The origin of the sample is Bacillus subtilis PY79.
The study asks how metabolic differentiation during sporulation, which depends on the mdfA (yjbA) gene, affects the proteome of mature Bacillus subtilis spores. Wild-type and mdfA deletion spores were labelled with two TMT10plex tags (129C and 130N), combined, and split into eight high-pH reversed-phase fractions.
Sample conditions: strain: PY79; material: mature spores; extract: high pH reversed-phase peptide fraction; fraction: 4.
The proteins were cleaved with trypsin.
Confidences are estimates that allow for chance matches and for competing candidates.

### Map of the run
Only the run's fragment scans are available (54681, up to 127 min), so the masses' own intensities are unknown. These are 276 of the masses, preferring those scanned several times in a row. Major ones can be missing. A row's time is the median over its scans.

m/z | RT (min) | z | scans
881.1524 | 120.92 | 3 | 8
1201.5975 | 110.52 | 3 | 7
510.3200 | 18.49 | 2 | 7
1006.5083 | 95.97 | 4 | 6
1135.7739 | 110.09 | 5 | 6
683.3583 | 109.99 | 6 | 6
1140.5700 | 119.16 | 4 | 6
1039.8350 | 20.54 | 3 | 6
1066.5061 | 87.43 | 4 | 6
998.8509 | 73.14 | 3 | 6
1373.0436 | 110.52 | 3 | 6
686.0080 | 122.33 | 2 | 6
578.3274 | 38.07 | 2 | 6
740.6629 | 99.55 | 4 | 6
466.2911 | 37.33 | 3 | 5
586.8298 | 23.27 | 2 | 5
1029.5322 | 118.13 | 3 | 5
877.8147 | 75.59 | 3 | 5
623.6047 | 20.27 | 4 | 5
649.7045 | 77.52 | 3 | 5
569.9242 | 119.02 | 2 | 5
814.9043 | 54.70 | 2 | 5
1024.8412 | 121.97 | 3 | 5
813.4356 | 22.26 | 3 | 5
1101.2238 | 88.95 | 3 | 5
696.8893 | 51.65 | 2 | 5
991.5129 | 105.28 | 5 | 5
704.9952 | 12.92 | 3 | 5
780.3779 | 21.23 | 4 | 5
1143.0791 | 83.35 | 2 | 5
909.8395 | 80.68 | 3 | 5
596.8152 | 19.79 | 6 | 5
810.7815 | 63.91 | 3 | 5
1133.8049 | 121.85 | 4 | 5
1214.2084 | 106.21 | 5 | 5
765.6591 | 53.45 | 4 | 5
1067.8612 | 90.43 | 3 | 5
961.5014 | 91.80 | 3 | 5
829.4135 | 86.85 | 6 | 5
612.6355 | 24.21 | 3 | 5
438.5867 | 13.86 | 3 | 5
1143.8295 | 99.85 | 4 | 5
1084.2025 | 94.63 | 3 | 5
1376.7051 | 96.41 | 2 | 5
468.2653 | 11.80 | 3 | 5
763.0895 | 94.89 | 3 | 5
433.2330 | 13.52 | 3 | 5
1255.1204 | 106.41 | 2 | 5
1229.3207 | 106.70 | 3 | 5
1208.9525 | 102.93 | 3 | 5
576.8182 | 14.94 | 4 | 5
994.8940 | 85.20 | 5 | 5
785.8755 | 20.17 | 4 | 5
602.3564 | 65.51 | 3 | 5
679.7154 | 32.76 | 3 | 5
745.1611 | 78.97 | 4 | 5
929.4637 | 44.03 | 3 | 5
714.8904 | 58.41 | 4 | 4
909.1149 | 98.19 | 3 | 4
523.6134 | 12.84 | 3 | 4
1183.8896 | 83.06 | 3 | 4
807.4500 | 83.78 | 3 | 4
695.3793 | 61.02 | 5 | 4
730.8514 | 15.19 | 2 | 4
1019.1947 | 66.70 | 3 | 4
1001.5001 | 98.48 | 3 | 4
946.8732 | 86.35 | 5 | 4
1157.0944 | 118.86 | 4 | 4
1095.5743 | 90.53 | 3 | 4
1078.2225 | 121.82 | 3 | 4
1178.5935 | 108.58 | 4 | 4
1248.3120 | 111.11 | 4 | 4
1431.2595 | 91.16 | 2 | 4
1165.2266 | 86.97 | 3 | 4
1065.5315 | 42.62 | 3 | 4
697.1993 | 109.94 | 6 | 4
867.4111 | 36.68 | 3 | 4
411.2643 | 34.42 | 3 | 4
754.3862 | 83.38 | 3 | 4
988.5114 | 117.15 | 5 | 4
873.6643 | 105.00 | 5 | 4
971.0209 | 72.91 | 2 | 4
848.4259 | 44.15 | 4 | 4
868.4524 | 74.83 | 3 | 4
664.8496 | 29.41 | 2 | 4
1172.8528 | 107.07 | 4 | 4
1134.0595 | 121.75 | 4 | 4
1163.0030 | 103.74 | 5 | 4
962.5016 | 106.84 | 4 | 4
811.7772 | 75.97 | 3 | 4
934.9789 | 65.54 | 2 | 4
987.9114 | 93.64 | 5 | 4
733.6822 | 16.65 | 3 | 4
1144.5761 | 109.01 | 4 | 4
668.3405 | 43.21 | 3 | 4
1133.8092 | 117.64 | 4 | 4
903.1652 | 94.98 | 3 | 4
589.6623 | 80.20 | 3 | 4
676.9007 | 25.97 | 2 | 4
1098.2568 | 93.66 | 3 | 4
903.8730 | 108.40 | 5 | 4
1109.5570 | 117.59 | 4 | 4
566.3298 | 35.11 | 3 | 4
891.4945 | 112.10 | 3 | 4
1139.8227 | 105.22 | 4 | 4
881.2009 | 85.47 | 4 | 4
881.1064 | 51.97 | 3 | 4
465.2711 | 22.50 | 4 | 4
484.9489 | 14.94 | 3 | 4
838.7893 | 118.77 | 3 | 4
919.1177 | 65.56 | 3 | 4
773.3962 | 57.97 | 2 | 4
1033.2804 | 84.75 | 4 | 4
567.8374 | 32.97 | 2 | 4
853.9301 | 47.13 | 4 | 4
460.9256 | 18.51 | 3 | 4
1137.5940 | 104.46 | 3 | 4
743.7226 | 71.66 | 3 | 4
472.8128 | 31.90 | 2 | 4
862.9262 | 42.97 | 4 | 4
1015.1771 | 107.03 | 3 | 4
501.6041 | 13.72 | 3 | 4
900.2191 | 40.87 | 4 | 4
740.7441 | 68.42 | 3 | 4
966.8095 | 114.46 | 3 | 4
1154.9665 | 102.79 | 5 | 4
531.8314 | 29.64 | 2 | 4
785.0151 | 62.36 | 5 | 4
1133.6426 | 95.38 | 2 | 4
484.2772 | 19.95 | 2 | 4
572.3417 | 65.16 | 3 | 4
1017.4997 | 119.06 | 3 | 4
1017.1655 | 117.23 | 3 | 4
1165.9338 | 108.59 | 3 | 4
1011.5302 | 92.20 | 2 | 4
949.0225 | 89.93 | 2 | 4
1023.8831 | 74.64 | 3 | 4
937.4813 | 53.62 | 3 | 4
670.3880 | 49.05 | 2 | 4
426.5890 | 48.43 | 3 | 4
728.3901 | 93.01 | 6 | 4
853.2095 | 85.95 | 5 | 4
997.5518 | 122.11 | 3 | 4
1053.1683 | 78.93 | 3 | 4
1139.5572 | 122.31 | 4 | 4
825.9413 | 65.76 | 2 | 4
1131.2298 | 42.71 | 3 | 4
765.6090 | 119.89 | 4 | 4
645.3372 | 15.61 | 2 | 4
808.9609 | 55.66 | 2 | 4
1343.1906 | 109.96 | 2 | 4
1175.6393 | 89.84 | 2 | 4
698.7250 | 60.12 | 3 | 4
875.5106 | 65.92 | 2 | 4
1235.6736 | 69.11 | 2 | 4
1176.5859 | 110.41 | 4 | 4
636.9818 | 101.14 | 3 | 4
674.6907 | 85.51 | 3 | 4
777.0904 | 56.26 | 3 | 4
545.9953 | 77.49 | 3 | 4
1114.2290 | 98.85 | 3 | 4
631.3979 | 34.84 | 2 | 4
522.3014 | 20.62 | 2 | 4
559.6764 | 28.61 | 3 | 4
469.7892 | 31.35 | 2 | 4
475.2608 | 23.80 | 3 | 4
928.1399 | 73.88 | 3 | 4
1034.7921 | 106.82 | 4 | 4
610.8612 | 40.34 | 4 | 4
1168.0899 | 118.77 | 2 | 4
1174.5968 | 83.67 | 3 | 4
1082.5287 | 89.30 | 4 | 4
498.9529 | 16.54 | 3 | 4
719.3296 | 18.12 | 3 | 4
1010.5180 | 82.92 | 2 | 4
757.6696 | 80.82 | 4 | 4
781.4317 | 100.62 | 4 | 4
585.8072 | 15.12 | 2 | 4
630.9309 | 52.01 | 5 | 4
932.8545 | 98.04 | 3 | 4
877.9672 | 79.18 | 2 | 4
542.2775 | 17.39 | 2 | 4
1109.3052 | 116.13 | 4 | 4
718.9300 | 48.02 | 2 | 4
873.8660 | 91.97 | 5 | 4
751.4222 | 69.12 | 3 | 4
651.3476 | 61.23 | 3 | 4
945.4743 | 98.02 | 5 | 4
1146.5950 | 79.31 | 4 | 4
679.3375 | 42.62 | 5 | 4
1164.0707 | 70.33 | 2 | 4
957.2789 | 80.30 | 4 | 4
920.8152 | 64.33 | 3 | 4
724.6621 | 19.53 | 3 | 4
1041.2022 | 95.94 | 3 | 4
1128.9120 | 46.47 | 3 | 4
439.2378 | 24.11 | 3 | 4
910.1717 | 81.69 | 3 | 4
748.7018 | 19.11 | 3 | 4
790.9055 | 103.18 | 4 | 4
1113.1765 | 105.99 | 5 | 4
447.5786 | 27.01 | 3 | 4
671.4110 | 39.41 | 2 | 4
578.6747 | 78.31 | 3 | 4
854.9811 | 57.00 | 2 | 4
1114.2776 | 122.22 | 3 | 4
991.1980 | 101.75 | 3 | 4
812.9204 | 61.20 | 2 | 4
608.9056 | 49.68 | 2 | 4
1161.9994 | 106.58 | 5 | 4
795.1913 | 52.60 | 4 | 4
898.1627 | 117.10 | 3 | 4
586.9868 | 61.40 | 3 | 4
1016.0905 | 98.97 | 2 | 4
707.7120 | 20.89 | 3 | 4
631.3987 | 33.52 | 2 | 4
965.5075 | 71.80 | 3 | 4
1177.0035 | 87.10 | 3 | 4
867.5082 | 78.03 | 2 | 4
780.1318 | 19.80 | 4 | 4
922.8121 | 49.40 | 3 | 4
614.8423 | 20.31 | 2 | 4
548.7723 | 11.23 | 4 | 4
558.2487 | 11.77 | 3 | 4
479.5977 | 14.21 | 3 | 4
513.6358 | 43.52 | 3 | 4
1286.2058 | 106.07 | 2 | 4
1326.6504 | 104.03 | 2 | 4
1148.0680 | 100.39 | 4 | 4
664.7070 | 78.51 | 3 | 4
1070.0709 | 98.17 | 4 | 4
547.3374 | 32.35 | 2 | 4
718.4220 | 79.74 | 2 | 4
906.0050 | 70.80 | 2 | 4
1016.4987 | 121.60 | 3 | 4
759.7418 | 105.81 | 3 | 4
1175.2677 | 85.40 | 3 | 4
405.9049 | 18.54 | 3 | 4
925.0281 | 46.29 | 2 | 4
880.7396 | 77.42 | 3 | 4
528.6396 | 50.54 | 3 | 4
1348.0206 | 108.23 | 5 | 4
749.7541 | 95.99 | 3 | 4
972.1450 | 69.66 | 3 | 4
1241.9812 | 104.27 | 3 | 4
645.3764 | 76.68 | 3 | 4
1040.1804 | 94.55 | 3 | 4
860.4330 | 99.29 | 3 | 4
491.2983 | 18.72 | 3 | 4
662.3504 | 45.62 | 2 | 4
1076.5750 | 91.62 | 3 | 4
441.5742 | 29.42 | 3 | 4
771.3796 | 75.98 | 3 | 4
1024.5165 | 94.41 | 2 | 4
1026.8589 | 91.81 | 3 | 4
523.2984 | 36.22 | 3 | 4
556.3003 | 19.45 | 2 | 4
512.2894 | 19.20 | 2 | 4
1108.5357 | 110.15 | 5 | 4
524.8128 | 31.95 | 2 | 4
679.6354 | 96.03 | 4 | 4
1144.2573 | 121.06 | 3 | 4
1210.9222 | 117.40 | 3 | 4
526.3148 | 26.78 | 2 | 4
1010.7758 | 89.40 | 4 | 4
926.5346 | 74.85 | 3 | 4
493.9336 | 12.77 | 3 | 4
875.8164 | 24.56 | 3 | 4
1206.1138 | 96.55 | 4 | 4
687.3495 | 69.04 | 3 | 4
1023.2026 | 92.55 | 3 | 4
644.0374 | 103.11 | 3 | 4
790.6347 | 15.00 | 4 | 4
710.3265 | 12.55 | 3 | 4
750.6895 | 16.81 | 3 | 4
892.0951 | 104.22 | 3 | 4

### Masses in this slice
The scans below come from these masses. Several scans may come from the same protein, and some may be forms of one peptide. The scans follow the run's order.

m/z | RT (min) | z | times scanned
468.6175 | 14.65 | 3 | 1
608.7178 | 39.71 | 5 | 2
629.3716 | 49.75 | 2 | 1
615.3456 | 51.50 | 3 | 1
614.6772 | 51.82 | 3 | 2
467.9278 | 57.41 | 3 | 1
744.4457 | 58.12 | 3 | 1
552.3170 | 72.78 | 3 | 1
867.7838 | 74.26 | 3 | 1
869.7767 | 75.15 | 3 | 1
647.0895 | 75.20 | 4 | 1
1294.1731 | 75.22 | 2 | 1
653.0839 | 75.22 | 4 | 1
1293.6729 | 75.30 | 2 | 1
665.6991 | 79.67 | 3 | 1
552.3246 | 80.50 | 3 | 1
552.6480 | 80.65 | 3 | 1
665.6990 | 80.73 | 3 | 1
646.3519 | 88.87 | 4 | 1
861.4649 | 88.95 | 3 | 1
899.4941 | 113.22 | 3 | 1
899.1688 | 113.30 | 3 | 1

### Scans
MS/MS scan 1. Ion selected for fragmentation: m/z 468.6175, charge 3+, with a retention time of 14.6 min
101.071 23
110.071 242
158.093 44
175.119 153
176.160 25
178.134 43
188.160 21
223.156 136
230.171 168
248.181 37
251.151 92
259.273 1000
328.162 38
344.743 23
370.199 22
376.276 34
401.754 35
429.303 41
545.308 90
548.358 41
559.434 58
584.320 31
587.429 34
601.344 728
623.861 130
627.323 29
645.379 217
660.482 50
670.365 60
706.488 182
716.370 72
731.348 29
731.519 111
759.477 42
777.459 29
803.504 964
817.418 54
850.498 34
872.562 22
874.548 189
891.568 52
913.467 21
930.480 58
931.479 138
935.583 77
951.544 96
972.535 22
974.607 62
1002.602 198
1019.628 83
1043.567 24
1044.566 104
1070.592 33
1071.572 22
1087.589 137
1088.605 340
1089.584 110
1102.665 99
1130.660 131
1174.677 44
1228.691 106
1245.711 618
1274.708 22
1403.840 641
Peptide matches: unknown

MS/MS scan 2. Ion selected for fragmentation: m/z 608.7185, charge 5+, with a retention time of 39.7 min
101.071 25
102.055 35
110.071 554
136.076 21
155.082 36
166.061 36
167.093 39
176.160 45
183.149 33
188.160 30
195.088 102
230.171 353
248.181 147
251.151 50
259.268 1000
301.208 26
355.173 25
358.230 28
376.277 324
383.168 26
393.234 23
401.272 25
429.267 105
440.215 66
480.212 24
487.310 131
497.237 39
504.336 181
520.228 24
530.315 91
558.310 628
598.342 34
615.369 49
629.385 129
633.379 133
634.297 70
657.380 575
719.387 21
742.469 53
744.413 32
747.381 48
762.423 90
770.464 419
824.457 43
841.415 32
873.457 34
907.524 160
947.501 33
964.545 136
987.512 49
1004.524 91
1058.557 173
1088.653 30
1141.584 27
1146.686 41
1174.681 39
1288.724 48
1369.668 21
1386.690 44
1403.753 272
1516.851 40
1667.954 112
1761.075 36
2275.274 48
Peptide matches:
1) (tmt)-AGAEVIHGPLNDIHTSGHGGQEEQK(tmt) (confidence 99%)
Source protein: Ribonuclease J1 (rnjA, Q45493)
Peak identities:
immonium Q 101.071
immonium E 102.055
immonium H 110.071
internal-GP 155.082
internal-HG-CO 167.093
internal-HG 195.088
tag ion 230.171
internal-IH 251.151
b1 301.208
b2 358.230
y1 376.277
internal-HTSG 383.168
a3 401.272
b3 429.267
internal-PLND 440.215
y2-NH3 487.310
y2 504.336
a4 530.315
b4 558.310
y3-H2O 615.369
a5 629.385
y3 633.379
b5 657.380
a6 742.469
y4-H2O 744.413
y4 762.423
b6 770.464
y5-NH3 873.457
b7 907.524
y6 947.501
b8 964.545
y7 1004.524
y8 1141.584
a10 1146.686
b10 1174.681
b11 1288.724
y11-NH3 1369.668
y11 1386.690
b12 1403.753

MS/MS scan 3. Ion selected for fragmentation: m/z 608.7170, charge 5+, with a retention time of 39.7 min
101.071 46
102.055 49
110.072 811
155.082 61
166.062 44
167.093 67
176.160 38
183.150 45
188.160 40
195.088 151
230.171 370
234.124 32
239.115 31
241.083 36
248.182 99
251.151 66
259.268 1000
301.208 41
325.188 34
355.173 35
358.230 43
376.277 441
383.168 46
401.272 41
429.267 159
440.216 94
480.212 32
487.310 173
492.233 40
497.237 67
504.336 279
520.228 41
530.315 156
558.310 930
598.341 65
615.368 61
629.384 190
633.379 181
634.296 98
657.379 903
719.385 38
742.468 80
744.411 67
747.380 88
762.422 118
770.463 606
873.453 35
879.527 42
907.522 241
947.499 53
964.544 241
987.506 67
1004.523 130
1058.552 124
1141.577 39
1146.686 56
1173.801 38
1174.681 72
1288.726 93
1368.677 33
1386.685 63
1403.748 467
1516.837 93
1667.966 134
The same precursor as scan 2 and at about the same time. Recurring here: that scan's y1, y2, y3, y4, y6, y7, y8 and y11.
Peptide matches:
1) (tmt)-AGAEVIHGPLNDIHTSGHGGQEEQK(tmt) (confidence 99%)
Source protein: Ribonuclease J1 (rnjA, Q45493)
Peak identities:
immonium Q 101.071
immonium E 102.055
immonium H 110.072
internal-GP 155.082
internal-HG-CO 167.093
internal-HG 195.088
tag ion 230.171
internal-HT 239.115
internal-IH 251.151
b1 301.208
internal-PLN 325.188
b2 358.230
y1 376.277
internal-HTSG 383.168
a3 401.272
b3 429.267
internal-PLND 440.216
y2-NH3 487.310
y2 504.336
a4 530.315
b4 558.310
y3-H2O 615.368
a5 629.384
y3 633.379
b5 657.379
a6 742.468
y4-H2O 744.411
y4 762.422
b6 770.463
y5-NH3 873.453
a7 879.527
b7 907.522
y6 947.499
b8 964.544
y7-NH3 987.506
y7 1004.523
y8 1141.577
a10 1146.686
b10 1174.681
b11 1288.726
y11-H2O 1368.677
y11 1386.685
b12 1403.748
b13 1516.837

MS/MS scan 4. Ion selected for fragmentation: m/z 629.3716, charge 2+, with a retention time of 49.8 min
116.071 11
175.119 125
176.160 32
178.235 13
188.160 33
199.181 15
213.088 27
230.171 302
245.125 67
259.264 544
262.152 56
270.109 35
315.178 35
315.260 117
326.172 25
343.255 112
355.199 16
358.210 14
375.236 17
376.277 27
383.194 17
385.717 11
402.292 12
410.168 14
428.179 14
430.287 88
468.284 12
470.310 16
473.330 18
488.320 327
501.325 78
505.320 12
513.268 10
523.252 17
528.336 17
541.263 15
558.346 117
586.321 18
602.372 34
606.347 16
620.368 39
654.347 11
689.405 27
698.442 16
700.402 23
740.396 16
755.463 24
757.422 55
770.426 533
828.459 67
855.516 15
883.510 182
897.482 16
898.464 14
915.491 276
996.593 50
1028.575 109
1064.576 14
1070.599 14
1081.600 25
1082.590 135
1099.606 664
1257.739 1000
Peptide matches:
1) (tmt)-ISAGPDLISR (confidence 99%)
Source protein: Ribonuclease J1 (rnjA, Q45493)
Peak identities:
y1 175.119
internal-PD 213.088
tag ion 230.171
y2-NH3 245.125
y2 262.152
internal-GPD 270.109
a1 315.260
internal-PDL 326.172
b1 343.255
y3-NH3 358.210
y3 375.236
internal-GPDL 383.194
a2 402.292
b2 430.287
y4-H2O 470.310
a3 473.330
y4 488.320
b3 501.325
b4 558.346
y5-NH3 586.321
prec-H2O^2 620.368
y6 700.402
y7-NH3 740.396
y7 757.422
b6 770.426
y8 828.459
a7 855.516
b7 883.510
y9-H2O 897.482
y9-NH3 898.464
y9 915.491
b8 996.593
prec 1257.739

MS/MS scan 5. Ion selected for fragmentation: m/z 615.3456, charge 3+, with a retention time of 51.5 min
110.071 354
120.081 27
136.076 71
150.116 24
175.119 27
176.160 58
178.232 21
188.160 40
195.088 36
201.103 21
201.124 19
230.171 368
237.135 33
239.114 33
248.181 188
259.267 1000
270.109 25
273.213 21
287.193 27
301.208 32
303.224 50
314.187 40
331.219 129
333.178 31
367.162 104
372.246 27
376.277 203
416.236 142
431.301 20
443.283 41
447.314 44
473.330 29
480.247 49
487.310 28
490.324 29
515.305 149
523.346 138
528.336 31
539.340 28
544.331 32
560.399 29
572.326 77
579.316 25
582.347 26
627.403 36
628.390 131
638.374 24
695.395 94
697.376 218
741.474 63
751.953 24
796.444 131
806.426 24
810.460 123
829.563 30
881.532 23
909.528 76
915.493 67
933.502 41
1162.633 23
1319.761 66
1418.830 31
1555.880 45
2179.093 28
Peptide matches:
1) (tmt)-TPPGN(deam)IVHTGDFK(tmt) isolated at M+2 (confidence 90%)
Source protein: Ribonuclease J1 (rnjA, Q45493)
Peak identities:
immonium H 110.071
immonium F 120.081
tag ion 230.171
internal-PGN(deam) 270.109
a1 303.224
b1 331.219
internal-PPGN(deam) 367.162
y1 376.277
internal-PPGN(deam)I 480.247
y2 523.346
internal-PPGN(deam)IV 579.316
b4 582.347
y3 638.374
y4 695.395
b5 697.376
y5 796.444
b6 810.460
a7 881.532
b7 909.528
y6-H2O 915.493
y6 933.502

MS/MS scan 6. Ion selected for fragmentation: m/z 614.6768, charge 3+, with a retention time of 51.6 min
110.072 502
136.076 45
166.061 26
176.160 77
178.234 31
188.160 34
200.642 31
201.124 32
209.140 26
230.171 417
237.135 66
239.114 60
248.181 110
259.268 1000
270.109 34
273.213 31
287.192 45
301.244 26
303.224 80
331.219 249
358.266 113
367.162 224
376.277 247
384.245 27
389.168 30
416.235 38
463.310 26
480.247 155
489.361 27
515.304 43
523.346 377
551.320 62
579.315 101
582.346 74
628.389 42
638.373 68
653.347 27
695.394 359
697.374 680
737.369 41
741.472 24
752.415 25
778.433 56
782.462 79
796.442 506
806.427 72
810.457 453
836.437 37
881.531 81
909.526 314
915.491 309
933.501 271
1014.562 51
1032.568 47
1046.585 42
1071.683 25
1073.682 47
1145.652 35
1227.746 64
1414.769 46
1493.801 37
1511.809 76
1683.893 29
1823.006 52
Peptide matches:
1) (tmt)-TPPGN(deam)IVHTGDFK(tmt) (confidence 99%)
Source protein: Ribonuclease J1 (rnjA, Q45493)
Peak identities:
immonium H 110.072
internal-VH-CO 209.140
tag ion 230.171
internal-VH 237.135
internal-HT 239.114
internal-PGN(deam) 270.109
a1 303.224
b1 331.219
y1-H2O 358.266
internal-PPGN(deam) 367.162
y1 376.277
internal-PPGN(deam)I 480.247
y2 523.346
internal-PPGN(deam)IV 579.315
b4 582.346
y3 638.373
y4 695.394
b5 697.374
y5-H2O 778.433
a6 782.462
y5 796.442
b6 810.457
a7 881.531
b7 909.526
y6-H2O 915.491
y6 933.501
y7-H2O 1014.562
y7 1032.568
b8 1046.585
y8 1145.652
y11 1414.769
y12-H2O 1493.801
y12 1511.809

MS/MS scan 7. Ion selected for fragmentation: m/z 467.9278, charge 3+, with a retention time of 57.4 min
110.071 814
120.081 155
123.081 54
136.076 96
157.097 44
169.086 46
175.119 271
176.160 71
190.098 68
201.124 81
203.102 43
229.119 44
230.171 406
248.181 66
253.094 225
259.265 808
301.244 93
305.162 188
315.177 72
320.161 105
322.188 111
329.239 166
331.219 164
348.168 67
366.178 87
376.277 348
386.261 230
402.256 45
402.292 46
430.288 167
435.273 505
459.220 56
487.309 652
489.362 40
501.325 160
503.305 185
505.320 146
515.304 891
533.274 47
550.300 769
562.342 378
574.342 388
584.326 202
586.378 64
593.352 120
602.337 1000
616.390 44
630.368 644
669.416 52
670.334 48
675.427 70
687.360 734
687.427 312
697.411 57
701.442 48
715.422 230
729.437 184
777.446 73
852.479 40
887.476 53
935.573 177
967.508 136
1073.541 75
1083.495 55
Peptide matches:
1) (tmt)-VGESIHDIFR (confidence 99%)
Source protein: Ribonuclease J1 (rnjA, Q45493)
Peak identities:
immonium H 110.071
immonium F 120.081
y1 175.119
internal-SI 201.124
internal-DI 229.119
tag ion 230.171
internal-HD 253.094
a1 301.244
y2-NH3 305.162
y2 322.188
b1 329.239
internal-IHD 366.178
b2 386.261
y3 435.273
a3 487.309
b3 515.304
y4-NH3 533.274
y4 550.300
a4 574.342
b4-H2O 584.326
b4 602.337
y5-NH3 670.334
y5 687.360
a5 687.427
b5-H2O 697.411
b5 715.422
b6 852.479
y7 887.476
b7 967.508
y9 1073.541

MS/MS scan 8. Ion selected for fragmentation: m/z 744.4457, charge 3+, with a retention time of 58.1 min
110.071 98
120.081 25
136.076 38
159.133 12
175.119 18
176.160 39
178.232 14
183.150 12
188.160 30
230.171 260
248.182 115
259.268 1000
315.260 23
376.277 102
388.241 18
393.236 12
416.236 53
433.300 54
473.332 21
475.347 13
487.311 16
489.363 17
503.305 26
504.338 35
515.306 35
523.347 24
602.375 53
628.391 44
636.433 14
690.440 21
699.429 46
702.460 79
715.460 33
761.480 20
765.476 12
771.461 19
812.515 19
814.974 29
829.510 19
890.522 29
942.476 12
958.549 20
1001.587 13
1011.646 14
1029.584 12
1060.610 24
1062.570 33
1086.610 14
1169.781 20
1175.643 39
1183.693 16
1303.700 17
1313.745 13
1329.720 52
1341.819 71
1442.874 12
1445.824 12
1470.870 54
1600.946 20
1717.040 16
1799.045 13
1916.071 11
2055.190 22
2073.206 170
Peptide matches:
1) (tmt)-GEVLALK(tmt)GDEASVAGK(tmt) (confidence 99%)
Source protein: Ribonuclease J1 (rnjA, Q45493)
Peak identities:
tag ion 230.171
y1 376.277
a2 388.241
b2 416.236
y2 433.300
a3 487.311
y3 504.338
b3 515.306
b4 628.391
y5 690.440
b5 699.429
y6 761.480
b11^2 771.461
b6 812.515
b12^2 814.974
y7 890.522
y9 1062.570
b7 1169.781
b9 1341.819
a10 1442.874
b10 1470.870
y13 1717.040
b14 1799.045

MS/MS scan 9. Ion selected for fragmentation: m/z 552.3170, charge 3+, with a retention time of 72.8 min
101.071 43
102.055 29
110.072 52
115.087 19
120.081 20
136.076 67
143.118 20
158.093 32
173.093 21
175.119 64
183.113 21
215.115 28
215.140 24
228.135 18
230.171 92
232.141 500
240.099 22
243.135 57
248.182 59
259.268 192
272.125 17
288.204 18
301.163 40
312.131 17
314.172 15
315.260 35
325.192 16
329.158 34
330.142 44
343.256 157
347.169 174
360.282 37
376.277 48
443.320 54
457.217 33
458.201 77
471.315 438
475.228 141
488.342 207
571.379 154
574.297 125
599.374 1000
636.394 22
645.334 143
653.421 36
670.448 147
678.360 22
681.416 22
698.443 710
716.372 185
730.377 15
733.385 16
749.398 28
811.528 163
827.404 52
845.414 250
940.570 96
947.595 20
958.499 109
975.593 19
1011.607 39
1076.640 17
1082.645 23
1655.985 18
Peptide matches:
1) (tmt)-LQQVIEAAVQNGR (confidence 99%)
Source protein: Ribonuclease J1 (rnjA, Q45493)
Peak identities:
immonium Q 101.071
immonium E 102.055
y1-NH3 158.093
y1 175.119
y2-NH3 215.115
internal-IE-CO 215.140
internal-QV 228.135
tag ion 230.171
y2 232.141
internal-IE 243.135
internal-EAA 272.125
internal-IEA 314.172
a1 315.260
y3-NH3 329.158
b1 343.256
a2 443.320
y4-NH3 457.217
b2 471.315
a3 571.379
b3 599.374
a4 670.448
b4-NH3 681.416
b4 698.443
b5 811.528
y8-NH3 827.404
b6 940.570
b7 1011.607
b8 1082.645

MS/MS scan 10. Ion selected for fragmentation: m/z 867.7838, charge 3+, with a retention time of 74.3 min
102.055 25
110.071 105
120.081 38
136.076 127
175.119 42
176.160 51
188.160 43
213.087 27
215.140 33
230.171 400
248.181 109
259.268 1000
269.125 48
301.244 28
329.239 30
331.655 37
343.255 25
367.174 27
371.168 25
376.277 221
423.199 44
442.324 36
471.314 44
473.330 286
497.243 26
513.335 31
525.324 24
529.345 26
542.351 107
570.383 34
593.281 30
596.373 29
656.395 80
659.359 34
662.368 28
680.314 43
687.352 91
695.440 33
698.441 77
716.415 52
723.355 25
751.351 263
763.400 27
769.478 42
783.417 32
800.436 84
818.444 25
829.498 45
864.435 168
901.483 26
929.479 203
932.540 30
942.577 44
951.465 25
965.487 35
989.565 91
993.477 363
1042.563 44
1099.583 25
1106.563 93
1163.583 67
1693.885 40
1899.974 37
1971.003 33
Peptide matches:
1) (tmt)-SM(ox)ESAIEIGQTLGYINC(cam)P(ox)K(tmt) (confidence 40%)
Source protein: Ribonuclease J1 (rnjA, Q45493), if the peptide is right
Peak identities:
immonium E 102.055
immonium Y 136.076
tag ion 230.171
y1 376.277
y2-H2O 471.314
b3 593.281
b4 680.314
b5-CH4SO 687.352
a5 723.355
b5 751.351
y4 763.400
b6-CH4SO 800.436
b6 864.435
b7-CH4SO 929.479
a7 965.487
b7 993.477
b8-CH4SO 1042.563
b9-CH4SO 1099.583
b8 1106.563
b9 1163.583

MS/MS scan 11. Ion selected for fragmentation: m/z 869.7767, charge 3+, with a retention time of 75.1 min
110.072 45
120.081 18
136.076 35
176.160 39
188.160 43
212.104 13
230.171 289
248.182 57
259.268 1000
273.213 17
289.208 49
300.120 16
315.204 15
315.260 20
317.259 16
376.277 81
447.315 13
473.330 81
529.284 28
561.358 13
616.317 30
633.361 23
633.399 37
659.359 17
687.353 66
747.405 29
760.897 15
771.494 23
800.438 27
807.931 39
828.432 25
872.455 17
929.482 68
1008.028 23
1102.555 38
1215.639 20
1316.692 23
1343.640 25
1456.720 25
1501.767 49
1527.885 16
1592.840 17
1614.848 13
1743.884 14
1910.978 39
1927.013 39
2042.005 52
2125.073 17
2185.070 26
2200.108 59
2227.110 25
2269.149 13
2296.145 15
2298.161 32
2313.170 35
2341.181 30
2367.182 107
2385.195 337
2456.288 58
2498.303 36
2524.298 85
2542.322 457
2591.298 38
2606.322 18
Peptide matches: none found

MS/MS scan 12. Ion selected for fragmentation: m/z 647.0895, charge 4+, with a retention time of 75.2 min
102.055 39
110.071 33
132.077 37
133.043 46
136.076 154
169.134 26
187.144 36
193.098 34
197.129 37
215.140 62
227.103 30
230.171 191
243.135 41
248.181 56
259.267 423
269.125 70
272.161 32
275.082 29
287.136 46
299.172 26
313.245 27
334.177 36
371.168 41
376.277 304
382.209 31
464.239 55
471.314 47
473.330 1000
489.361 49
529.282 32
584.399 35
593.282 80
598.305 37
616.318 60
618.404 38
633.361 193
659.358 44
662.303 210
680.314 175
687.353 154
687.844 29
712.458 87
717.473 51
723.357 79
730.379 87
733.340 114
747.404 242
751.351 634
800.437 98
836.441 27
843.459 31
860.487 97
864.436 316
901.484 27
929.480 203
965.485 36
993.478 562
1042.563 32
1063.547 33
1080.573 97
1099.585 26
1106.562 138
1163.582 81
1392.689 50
Peptide matches:
1) (tmt)-SM(ox)ESAIEIGQTLGYINC(cam)PK(tmt) (confidence 99%)
Source protein: Ribonuclease J1 (rnjA, Q45493)
Peak identities:
immonium E 102.055
immonium C(cam) 133.043
immonium Y 136.076
internal-TL-CO 187.144
internal-TL-H2O 197.129
internal-TL 215.140
tag ion 230.171
internal-IE 243.135
internal-GQT-H2O 269.125
internal-SAI 272.161
internal-NC(cam) 275.082
internal-GQT 287.136
internal-IGQ 299.172
internal-LGY 334.177
y1 376.277
b2 464.239
y2 473.330
b3-CH4SO 529.282
b3 593.282
b4-CH4SO 616.318
y3 633.361
b4-H2O 662.303
b4 680.314
b5-CH4SO 687.353
a5 723.357
y4-NH3 730.379
b5-H2O 733.340
y4 747.404
b5 751.351
b6-CH4SO 800.437
a6 836.441
y5-NH3 843.459
y5 860.487
b6 864.436
b7-CH4SO 929.480
a7 965.485
b7 993.478
b8-CH4SO 1042.563
y7-NH3 1063.547
y7 1080.573
b9-CH4SO 1099.585
b8 1106.562
b9 1163.582
b11 1392.689

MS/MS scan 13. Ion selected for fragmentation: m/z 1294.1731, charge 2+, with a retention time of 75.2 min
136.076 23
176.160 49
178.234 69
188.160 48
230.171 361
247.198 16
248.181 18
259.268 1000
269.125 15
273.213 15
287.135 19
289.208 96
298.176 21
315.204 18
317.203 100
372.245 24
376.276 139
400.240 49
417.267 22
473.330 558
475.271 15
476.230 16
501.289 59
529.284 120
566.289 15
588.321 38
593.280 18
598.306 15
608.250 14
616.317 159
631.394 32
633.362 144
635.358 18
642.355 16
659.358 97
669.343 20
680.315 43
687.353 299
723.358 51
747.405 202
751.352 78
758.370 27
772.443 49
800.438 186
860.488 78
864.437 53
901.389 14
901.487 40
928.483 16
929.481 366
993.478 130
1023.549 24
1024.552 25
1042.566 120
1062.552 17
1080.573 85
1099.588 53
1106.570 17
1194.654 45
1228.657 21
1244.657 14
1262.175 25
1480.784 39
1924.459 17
Peptide matches:
1) (tmt)-SM(ox)ESAIEIGQTLGYINC(cam)PK(tmt) isolated at M+2 (confidence 90%)
2) (tmt)-SM(ox)ESAIEIGQ(deam)TLGYINC(cam)PK(tmt) isolated at M+1 (confidence 5%)
Deamidation and a 13C precursor both add about 1 Da.
Source protein: Ribonuclease J1 (rnjA, Q45493)
Peak identities, assuming the first:
immonium Y 136.076
tag ion 230.171
internal-GQT-H2O 269.125
internal-GQT 287.135
a1 289.208
b1 317.203
y1 376.276
b2-CH4SO 400.240
y2 473.330
b3-CH4SO 529.284
b3 593.280
b4-CH4SO 616.317
y3 633.362
b4 680.315
b5-CH4SO 687.353
a5 723.358
y4 747.405
b5 751.352
b6-CH4SO 800.438
y5 860.488
b6 864.437
b7-CH4SO 929.481
b7 993.478
y6 1023.549
y6 isotope 1024.552
b8-CH4SO 1042.566
y7 1080.573
b9-CH4SO 1099.588
b8 1106.570

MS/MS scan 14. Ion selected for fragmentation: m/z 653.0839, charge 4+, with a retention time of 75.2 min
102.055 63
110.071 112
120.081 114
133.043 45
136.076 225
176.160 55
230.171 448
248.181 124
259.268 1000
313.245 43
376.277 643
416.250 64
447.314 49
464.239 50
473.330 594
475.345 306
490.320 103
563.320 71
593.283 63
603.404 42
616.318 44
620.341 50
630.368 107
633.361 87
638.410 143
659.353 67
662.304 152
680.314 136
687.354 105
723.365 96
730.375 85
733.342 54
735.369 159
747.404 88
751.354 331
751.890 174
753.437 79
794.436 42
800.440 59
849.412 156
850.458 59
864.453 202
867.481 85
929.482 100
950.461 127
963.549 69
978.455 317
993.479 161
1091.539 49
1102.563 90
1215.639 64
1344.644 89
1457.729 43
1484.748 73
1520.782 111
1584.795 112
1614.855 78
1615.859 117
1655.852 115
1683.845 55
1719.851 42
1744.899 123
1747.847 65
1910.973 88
Peptide matches:
1) (tmt)-SM(ox)ESAIEIGQTLGYINC(cam)PK(tmt) with an aluminium ion in place of three protons (+23.958 Da) (unlocalised) (confidence 40%)
Source protein: Ribonuclease J1 (rnjA, Q45493), if the peptide is right
Peak identities:
immonium E 102.055
immonium C(cam) 133.043
immonium Y 136.076
tag ion 230.171
y1 376.277
b2 464.239
y2 473.330
b3 593.283
b4-CH4SO 616.318
y3 633.361
b4-H2O 662.304
b4 680.314
b5-CH4SO 687.354
y4-NH3 730.375
b5-H2O 733.342
y4 747.404
b5 751.354
b6-CH4SO 800.440

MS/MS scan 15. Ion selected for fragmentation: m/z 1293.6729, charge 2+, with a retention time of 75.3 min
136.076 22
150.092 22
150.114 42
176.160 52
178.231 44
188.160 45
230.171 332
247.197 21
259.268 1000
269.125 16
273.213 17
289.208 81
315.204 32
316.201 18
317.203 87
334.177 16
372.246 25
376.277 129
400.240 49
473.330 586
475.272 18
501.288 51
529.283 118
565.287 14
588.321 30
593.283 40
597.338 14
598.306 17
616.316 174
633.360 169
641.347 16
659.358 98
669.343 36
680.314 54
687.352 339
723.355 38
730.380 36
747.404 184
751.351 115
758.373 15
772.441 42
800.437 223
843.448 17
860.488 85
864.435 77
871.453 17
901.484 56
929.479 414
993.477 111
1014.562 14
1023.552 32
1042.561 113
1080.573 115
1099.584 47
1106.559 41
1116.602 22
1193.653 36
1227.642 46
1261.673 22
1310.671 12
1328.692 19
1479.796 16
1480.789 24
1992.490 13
Peptide matches:
1) (tmt)-SM(ox)ESAIEIGQTLGYINC(cam)PK(tmt) isolated at M+1 (confidence 99%)
Source protein: Ribonuclease J1 (rnjA, Q45493)
Peak identities:
immonium Y 136.076
tag ion 230.171
a1 289.208
b1 317.203
internal-LGY 334.177
y1 376.277
b2-CH4SO 400.240
y2 473.330
b3-CH4SO 529.283
a3 565.287
b3 593.283
b4-CH4SO 616.316
y3 633.360
b4 680.314
b5-CH4SO 687.352
a5 723.355
y4-NH3 730.380
y4 747.404
b5 751.351
b6-CH4SO 800.437
y5 860.488
b6 864.435
b7-CH4SO 929.479
b7 993.477
y6 1023.552
b8-CH4SO 1042.561
y7 1080.573
b9-CH4SO 1099.584
b8 1106.559
y8 1193.653
b10-CH4SO 1227.642
b11-CH4SO 1328.692
y11 1479.796
y11 isotope 1480.789

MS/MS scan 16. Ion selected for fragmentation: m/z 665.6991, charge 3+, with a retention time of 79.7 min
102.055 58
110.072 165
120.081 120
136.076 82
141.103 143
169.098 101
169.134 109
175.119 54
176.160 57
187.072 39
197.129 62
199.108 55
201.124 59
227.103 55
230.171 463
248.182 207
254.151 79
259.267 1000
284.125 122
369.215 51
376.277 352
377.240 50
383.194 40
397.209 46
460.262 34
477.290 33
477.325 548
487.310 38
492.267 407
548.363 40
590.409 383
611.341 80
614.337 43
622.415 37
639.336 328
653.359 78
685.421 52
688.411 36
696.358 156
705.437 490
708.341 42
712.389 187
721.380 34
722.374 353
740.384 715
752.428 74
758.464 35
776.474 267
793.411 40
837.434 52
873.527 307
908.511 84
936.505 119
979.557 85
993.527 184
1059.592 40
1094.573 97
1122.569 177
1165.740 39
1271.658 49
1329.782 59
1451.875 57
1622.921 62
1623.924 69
Peptide matches:
1) (tmt)-FDFTPVGEPAN(deam)LTK(tmt) (confidence 99%)
Source protein: Ribonuclease J1 (rnjA, Q45493)
Peak identities:
immonium E 102.055
immonium F 120.081
internal-PA-CO 141.103
internal-PA 169.098
internal-PV-CO 169.134
internal-GE 187.072
internal-PV 197.129
internal-TP 199.108
internal-EP 227.103
tag ion 230.171
internal-PVG 254.151
internal-GEP 284.125
y1 376.277
b1 377.240
internal-PVGE 383.194
internal-PAN(deam)L 397.209
y2 477.325
b2 492.267
y3 590.409
a3 611.341
b3 639.336
y4-NH3 688.411
y4 705.437
a4 712.389
b4-H2O 722.374
b4 740.384
y5-H2O 758.464
y5 776.474
b5 837.434
y6 873.527
a6 908.511
b6 936.505
b7 993.527
y8 1059.592
a8 1094.573
b8 1122.569

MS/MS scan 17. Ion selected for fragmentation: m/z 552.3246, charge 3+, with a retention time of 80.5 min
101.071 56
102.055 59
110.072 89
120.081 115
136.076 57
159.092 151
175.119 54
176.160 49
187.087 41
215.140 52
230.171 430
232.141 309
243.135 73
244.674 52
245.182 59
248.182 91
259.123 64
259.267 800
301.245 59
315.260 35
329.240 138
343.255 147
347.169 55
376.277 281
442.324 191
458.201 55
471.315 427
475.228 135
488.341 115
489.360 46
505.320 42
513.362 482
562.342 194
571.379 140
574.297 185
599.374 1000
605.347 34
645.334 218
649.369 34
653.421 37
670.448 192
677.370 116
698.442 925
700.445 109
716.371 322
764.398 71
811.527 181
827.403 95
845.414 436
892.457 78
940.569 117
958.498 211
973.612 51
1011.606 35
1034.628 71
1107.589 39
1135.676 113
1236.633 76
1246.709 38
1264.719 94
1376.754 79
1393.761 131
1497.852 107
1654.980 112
The same precursor as scan 9, but 8 min later. Shared peaks include that scan's b2, b3, b4, b5, b6, b7, y1 and y2.
Peptide matches:
1) (tmt)-LQQVIEAAVQNGR (confidence 90%)
Source protein: Ribonuclease J1 (rnjA, Q45493)
Peak identities:
immonium Q 101.071
immonium E 102.055
y1 175.119
tag ion 230.171
y2 232.141
a1 315.260
b1 343.255
b2 471.315
a3 571.379
b3 599.374
a4 670.448
b4 698.442
b5 811.527
y8-NH3 827.403
b6 940.569
b7 1011.606

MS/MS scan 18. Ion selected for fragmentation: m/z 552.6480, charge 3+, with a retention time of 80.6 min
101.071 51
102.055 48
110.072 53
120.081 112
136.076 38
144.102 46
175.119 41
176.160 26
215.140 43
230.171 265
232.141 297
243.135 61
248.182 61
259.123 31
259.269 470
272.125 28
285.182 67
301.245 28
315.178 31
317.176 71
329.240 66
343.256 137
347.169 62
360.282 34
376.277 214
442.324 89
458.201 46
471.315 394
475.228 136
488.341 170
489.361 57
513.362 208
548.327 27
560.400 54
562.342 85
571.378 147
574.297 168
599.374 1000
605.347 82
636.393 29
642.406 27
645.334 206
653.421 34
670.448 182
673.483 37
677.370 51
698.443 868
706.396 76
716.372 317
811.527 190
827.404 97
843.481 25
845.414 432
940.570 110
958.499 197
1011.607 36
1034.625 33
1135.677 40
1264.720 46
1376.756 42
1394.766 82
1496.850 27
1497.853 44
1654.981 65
Relative to scan 17, the neutral mass is about 0.97 Da heavier. The peaks in common include scan 17's b2, b3, b4, b5, b6, b7, y1 and y2.
Peptide matches:
1) (tmt)-LQQVIEAAVQN(deam)GR (confidence 99%)
Source protein: Ribonuclease J1 (rnjA, Q45493)
Peak identities:
immonium Q 101.071
immonium E 102.055
y1 175.119
internal-IE-CO 215.140
tag ion 230.171
y2 232.141
internal-IE 243.135
internal-EAA 272.125
b1 343.256
y3 347.169
y4-NH3 458.201
b2 471.315
y4 475.228
a3 571.378
y5 574.297
b3 599.374
y6 645.334
a4 670.448
b4 698.443
y7 716.372
b5 811.527
y8-H2O 827.404
y8 845.414
b6 940.570
y9 958.499
b7 1011.607

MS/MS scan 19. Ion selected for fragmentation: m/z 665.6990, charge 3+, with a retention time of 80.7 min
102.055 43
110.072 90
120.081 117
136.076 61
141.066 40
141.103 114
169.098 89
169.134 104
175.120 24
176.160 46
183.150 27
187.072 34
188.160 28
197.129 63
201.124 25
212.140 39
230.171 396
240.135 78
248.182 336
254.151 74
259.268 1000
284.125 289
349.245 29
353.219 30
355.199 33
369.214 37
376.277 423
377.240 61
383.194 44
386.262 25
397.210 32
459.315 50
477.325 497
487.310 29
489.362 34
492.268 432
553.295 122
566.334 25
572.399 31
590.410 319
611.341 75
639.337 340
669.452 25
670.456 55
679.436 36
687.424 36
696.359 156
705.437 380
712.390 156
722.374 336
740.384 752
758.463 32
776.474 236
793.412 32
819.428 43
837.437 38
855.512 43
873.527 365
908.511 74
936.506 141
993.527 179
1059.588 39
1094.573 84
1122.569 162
Same precursor as scan 16. Recurring here: scan 16's b8, y1, y2, y3, y4, y5, y6 and y8.
Peptide matches:
1) (tmt)-FDFTPVGEPAN(deam)LTK(tmt) (confidence 99%)
Source protein: Ribonuclease J1 (rnjA, Q45493)
Peak identities:
immonium E 102.055
immonium F 120.081
internal-PA-CO 141.103
internal-PA 169.098
internal-PV-CO 169.134
internal-GE 187.072
internal-PV 197.129
tag ion 230.171
internal-PVG 254.151
internal-GEP 284.125
a1 349.245
y4^2 353.219
internal-TPVG 355.199
y1 376.277
b1 377.240
internal-PVGE 383.194
internal-PAN(deam)L 397.210
y2-H2O 459.315
y2 477.325
b2 492.268
y3-H2O 572.399
y3 590.410
a3 611.341
b3 639.337
y4-H2O 687.424
y4 705.437
a4 712.390
b4-H2O 722.374
b4 740.384
y5-H2O 758.463
y5 776.474
b5-H2O 819.428
b5 837.437
y6-H2O 855.512
y6 873.527
a6 908.511
b6 936.506
b7 993.527
y8 1059.588
a8 1094.573
b8 1122.569

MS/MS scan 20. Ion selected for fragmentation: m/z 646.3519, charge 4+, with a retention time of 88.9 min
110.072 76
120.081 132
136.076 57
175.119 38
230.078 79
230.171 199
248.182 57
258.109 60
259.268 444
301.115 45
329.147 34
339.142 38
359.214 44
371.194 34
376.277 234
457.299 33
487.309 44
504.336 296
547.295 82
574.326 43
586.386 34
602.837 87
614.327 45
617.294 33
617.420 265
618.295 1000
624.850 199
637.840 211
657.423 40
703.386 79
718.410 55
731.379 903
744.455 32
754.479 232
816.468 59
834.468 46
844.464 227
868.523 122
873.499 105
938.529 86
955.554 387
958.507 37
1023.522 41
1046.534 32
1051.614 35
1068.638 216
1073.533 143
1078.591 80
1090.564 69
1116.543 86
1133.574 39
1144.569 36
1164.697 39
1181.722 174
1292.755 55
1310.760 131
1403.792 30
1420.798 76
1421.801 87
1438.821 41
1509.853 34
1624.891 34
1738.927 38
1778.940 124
Peptide matches:
1) (tmt)-ESGDLINDAQELISNHLQK(tmt) (confidence 99%)
Source protein: Ribonuclease J1 (rnjA, Q45493)
Peak identities:
immonium H 110.072
internal-ND 230.078
tag ion 230.171
internal-QE 258.109
internal-NDA 301.115
internal-AQE 329.147
internal-SNH 339.142
b1 359.214
internal-QEL 371.194
y1 376.277
y2-NH3 487.309
y2 504.336
y3 617.420
b4 618.295
a5 703.386
b5 731.379
y4 754.479
a6 816.468
b6 844.464
y5 868.523
y6-NH3 938.529
y6 955.554
b7 958.507
y7-NH3 1051.614
y7 1068.638
b8 1073.533
b9 1144.569
y8-NH3 1164.697
y8 1181.722
y9-H2O 1292.755
y9 1310.760
y10-NH3 1421.801
y10 1438.821
y11 1509.853
y12 1624.891
y13 1738.927

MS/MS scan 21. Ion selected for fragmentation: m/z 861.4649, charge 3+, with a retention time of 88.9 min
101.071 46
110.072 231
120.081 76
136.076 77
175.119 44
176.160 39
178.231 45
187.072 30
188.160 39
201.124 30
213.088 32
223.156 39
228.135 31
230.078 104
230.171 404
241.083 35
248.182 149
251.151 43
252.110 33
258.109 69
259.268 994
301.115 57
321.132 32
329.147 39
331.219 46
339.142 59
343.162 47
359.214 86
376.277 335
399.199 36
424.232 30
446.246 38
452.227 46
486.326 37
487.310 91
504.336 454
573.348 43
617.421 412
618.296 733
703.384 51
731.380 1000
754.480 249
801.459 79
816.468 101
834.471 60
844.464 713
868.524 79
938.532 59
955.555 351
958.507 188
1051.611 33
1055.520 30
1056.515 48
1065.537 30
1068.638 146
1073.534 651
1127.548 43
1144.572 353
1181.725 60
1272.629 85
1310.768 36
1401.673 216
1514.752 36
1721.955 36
Same neutral mass as scan 20, at another charge and at about the same time. Recurring here: scan 20's y2, y3, y4, y5, y6, y7, y8 and y9.
Peptide matches:
1) (tmt)-ESGDLINDAQELISNHLQK(tmt) (confidence 99%)
Source protein: Ribonuclease J1 (rnjA, Q45493)
Peak identities:
immonium Q 101.071
immonium H 110.072
internal-DA 187.072
internal-IS 201.124
internal-HL-CO 223.156
internal-IN 228.135
internal-ND 230.078
tag ion 230.171
internal-HL 251.151
internal-NH 252.110
internal-QE 258.109
internal-NDA 301.115
internal-SNH-H2O 321.132
internal-AQE 329.147
a1 331.219
internal-SNH 339.142
internal-IND 343.162
b1 359.214
y1 376.277
b2 446.246
internal-ISNH 452.227
y2-H2O 486.326
y2-NH3 487.310
y2 504.336
y3 617.421
b4 618.296
a5 703.384
b5 731.380
y4 754.480
a6 816.468
b6 844.464
y5 868.524
y6-NH3 938.532
y6 955.555
b7 958.507
y7-NH3 1051.611
b8-H2O 1055.520
b8-NH3 1056.515
y7 1068.638
b8 1073.534
b9-NH3 1127.548
b9 1144.572
y8 1181.725
b10 1272.629
y9 1310.768
b11 1401.673
b12 1514.752

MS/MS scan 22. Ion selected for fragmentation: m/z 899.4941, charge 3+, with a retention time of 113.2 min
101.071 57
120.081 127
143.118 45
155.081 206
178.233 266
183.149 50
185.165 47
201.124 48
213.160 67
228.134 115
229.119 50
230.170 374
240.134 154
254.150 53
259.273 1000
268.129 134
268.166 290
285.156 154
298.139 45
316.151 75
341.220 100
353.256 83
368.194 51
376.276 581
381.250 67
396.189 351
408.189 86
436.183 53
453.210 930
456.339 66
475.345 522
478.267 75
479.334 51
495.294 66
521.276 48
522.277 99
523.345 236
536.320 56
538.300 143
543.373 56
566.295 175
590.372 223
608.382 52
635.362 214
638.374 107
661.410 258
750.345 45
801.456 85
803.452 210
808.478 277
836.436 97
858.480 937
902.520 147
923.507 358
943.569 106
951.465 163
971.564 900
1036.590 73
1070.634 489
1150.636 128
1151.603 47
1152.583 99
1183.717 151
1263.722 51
Peptide matches:
1) (tmt)-ILSEEGLVIVVVSIDM(ox)DDFK(tmt) isolated at M+1 (confidence 90%)
Source protein: Ribonuclease J1 (rnjA, Q45493)
Peak identities:
immonium F 120.081
tag ion 230.170
internal-SID-H2O 298.139
internal-SID 316.151
y1 376.276
b2 456.339
y2 523.345
b3 543.373
y3 638.374
b5 801.456
y5-CH4SO 836.436
b6 858.480
a7 943.569
y6-CH4SO 951.465
b7 971.564
b8 1070.634
b9 1183.717

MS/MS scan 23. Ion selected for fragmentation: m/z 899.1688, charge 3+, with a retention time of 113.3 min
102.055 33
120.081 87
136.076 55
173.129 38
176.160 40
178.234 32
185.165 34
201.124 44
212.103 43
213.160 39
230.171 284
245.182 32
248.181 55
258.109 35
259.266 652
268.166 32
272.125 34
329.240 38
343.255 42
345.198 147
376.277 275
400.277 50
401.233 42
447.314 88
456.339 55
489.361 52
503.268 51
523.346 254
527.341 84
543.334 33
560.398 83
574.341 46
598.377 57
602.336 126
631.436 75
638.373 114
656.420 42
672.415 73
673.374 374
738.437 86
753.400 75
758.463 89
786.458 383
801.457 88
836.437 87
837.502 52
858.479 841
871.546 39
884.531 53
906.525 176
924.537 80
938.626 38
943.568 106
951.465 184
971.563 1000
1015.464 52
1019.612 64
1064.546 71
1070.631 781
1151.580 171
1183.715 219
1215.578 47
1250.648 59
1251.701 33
Peptide matches:
1) (tmt)-ILSEEGLVIVVVSIDM(ox)DDFK(tmt) (confidence 99%)
Source protein: Ribonuclease J1 (rnjA, Q45493)
Peak identities:
immonium E 102.055
immonium F 120.081
internal-LS-CO 173.129
internal-LV-CO 185.165
internal-LS 201.124
internal-LV 213.160
tag ion 230.171
b1 343.255
y1 376.277
b2 456.339
y2 523.346
y3 638.373
b4 672.415
y4 753.400
b5 801.457
y5-CH4SO 836.437
b6 858.479
a7 943.568
y6-CH4SO 951.465
b7 971.563
y6 1015.464
y7-CH4SO 1064.546
b8 1070.631
y8-CH4SO 1151.580
b9 1183.715
y8 1215.578
y9-CH4SO 1250.648

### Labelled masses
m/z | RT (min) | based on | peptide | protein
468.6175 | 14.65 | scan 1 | unassigned | -
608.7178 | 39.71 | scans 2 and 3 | (tmt)-AGAEVIHGPLNDIHTSGHGGQEEQK(tmt) | rnjA
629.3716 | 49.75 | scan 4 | (tmt)-ISAGPDLISR | rnjA
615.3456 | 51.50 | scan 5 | (tmt)-TPPGN(deam)IVHTGDFK(tmt) isolated at M+2 | rnjA
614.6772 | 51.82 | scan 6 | (tmt)-TPPGN(deam)IVHTGDFK(tmt) | rnjA
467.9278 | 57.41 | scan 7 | (tmt)-VGESIHDIFR | rnjA
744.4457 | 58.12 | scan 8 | (tmt)-GEVLALK(tmt)GDEASVAGK(tmt) | rnjA
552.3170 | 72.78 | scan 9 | (tmt)-LQQVIEAAVQNGR | rnjA
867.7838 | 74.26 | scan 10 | (tmt)-SM(ox)ESAIEIGQTLGYINC(cam)P(ox)K(tmt) (only a guess) | rnjA, if the peptide is right
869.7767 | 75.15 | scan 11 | unassigned | -
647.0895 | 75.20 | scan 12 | (tmt)-SM(ox)ESAIEIGQTLGYINC(cam)PK(tmt) | rnjA
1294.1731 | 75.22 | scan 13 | (tmt)-SM(ox)ESAIEIGQTLGYINC(cam)PK(tmt) isolated at M+2 | rnjA
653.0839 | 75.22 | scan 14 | (tmt)-SM(ox)ESAIEIGQTLGYINC(cam)PK(tmt), carrying an aluminium ion in place of three protons (+23.958 Da) at an undetermined site (only a guess) | rnjA, if the peptide is right
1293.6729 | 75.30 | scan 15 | (tmt)-SM(ox)ESAIEIGQTLGYINC(cam)PK(tmt) isolated at M+1 | rnjA
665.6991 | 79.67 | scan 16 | (tmt)-FDFTPVGEPAN(deam)LTK(tmt) | rnjA
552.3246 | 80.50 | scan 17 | (tmt)-LQQVIEAAVQNGR | rnjA
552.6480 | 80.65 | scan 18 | (tmt)-LQQVIEAAVQN(deam)GR | rnjA
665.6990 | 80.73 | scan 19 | (tmt)-FDFTPVGEPAN(deam)LTK(tmt) | rnjA
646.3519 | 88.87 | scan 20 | (tmt)-ESGDLINDAQELISNHLQK(tmt) | rnjA
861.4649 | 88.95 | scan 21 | (tmt)-ESGDLINDAQELISNHLQK(tmt) | rnjA
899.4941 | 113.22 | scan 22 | (tmt)-ILSEEGLVIVVVSIDM(ox)DDFK(tmt) isolated at M+1 | rnjA
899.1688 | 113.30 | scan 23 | (tmt)-ILSEEGLVIVVVSIDM(ox)DDFK(tmt) | rnjA

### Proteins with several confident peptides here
- Scans 2, 3, 4, 5, 6, 7, 8, 9, 12, 13, 15, 16, 17, 18, 19, 20, 21, 22 and 23: 10 peptides of Ribonuclease J1 (rnjA, Q45493). These scans cover residues 154-180, 211-220, 238-250, 258-276, 351-375, 419-434, 460-489 and 496-514 of its 555 residues. Scans 10 and 14 may belong here too.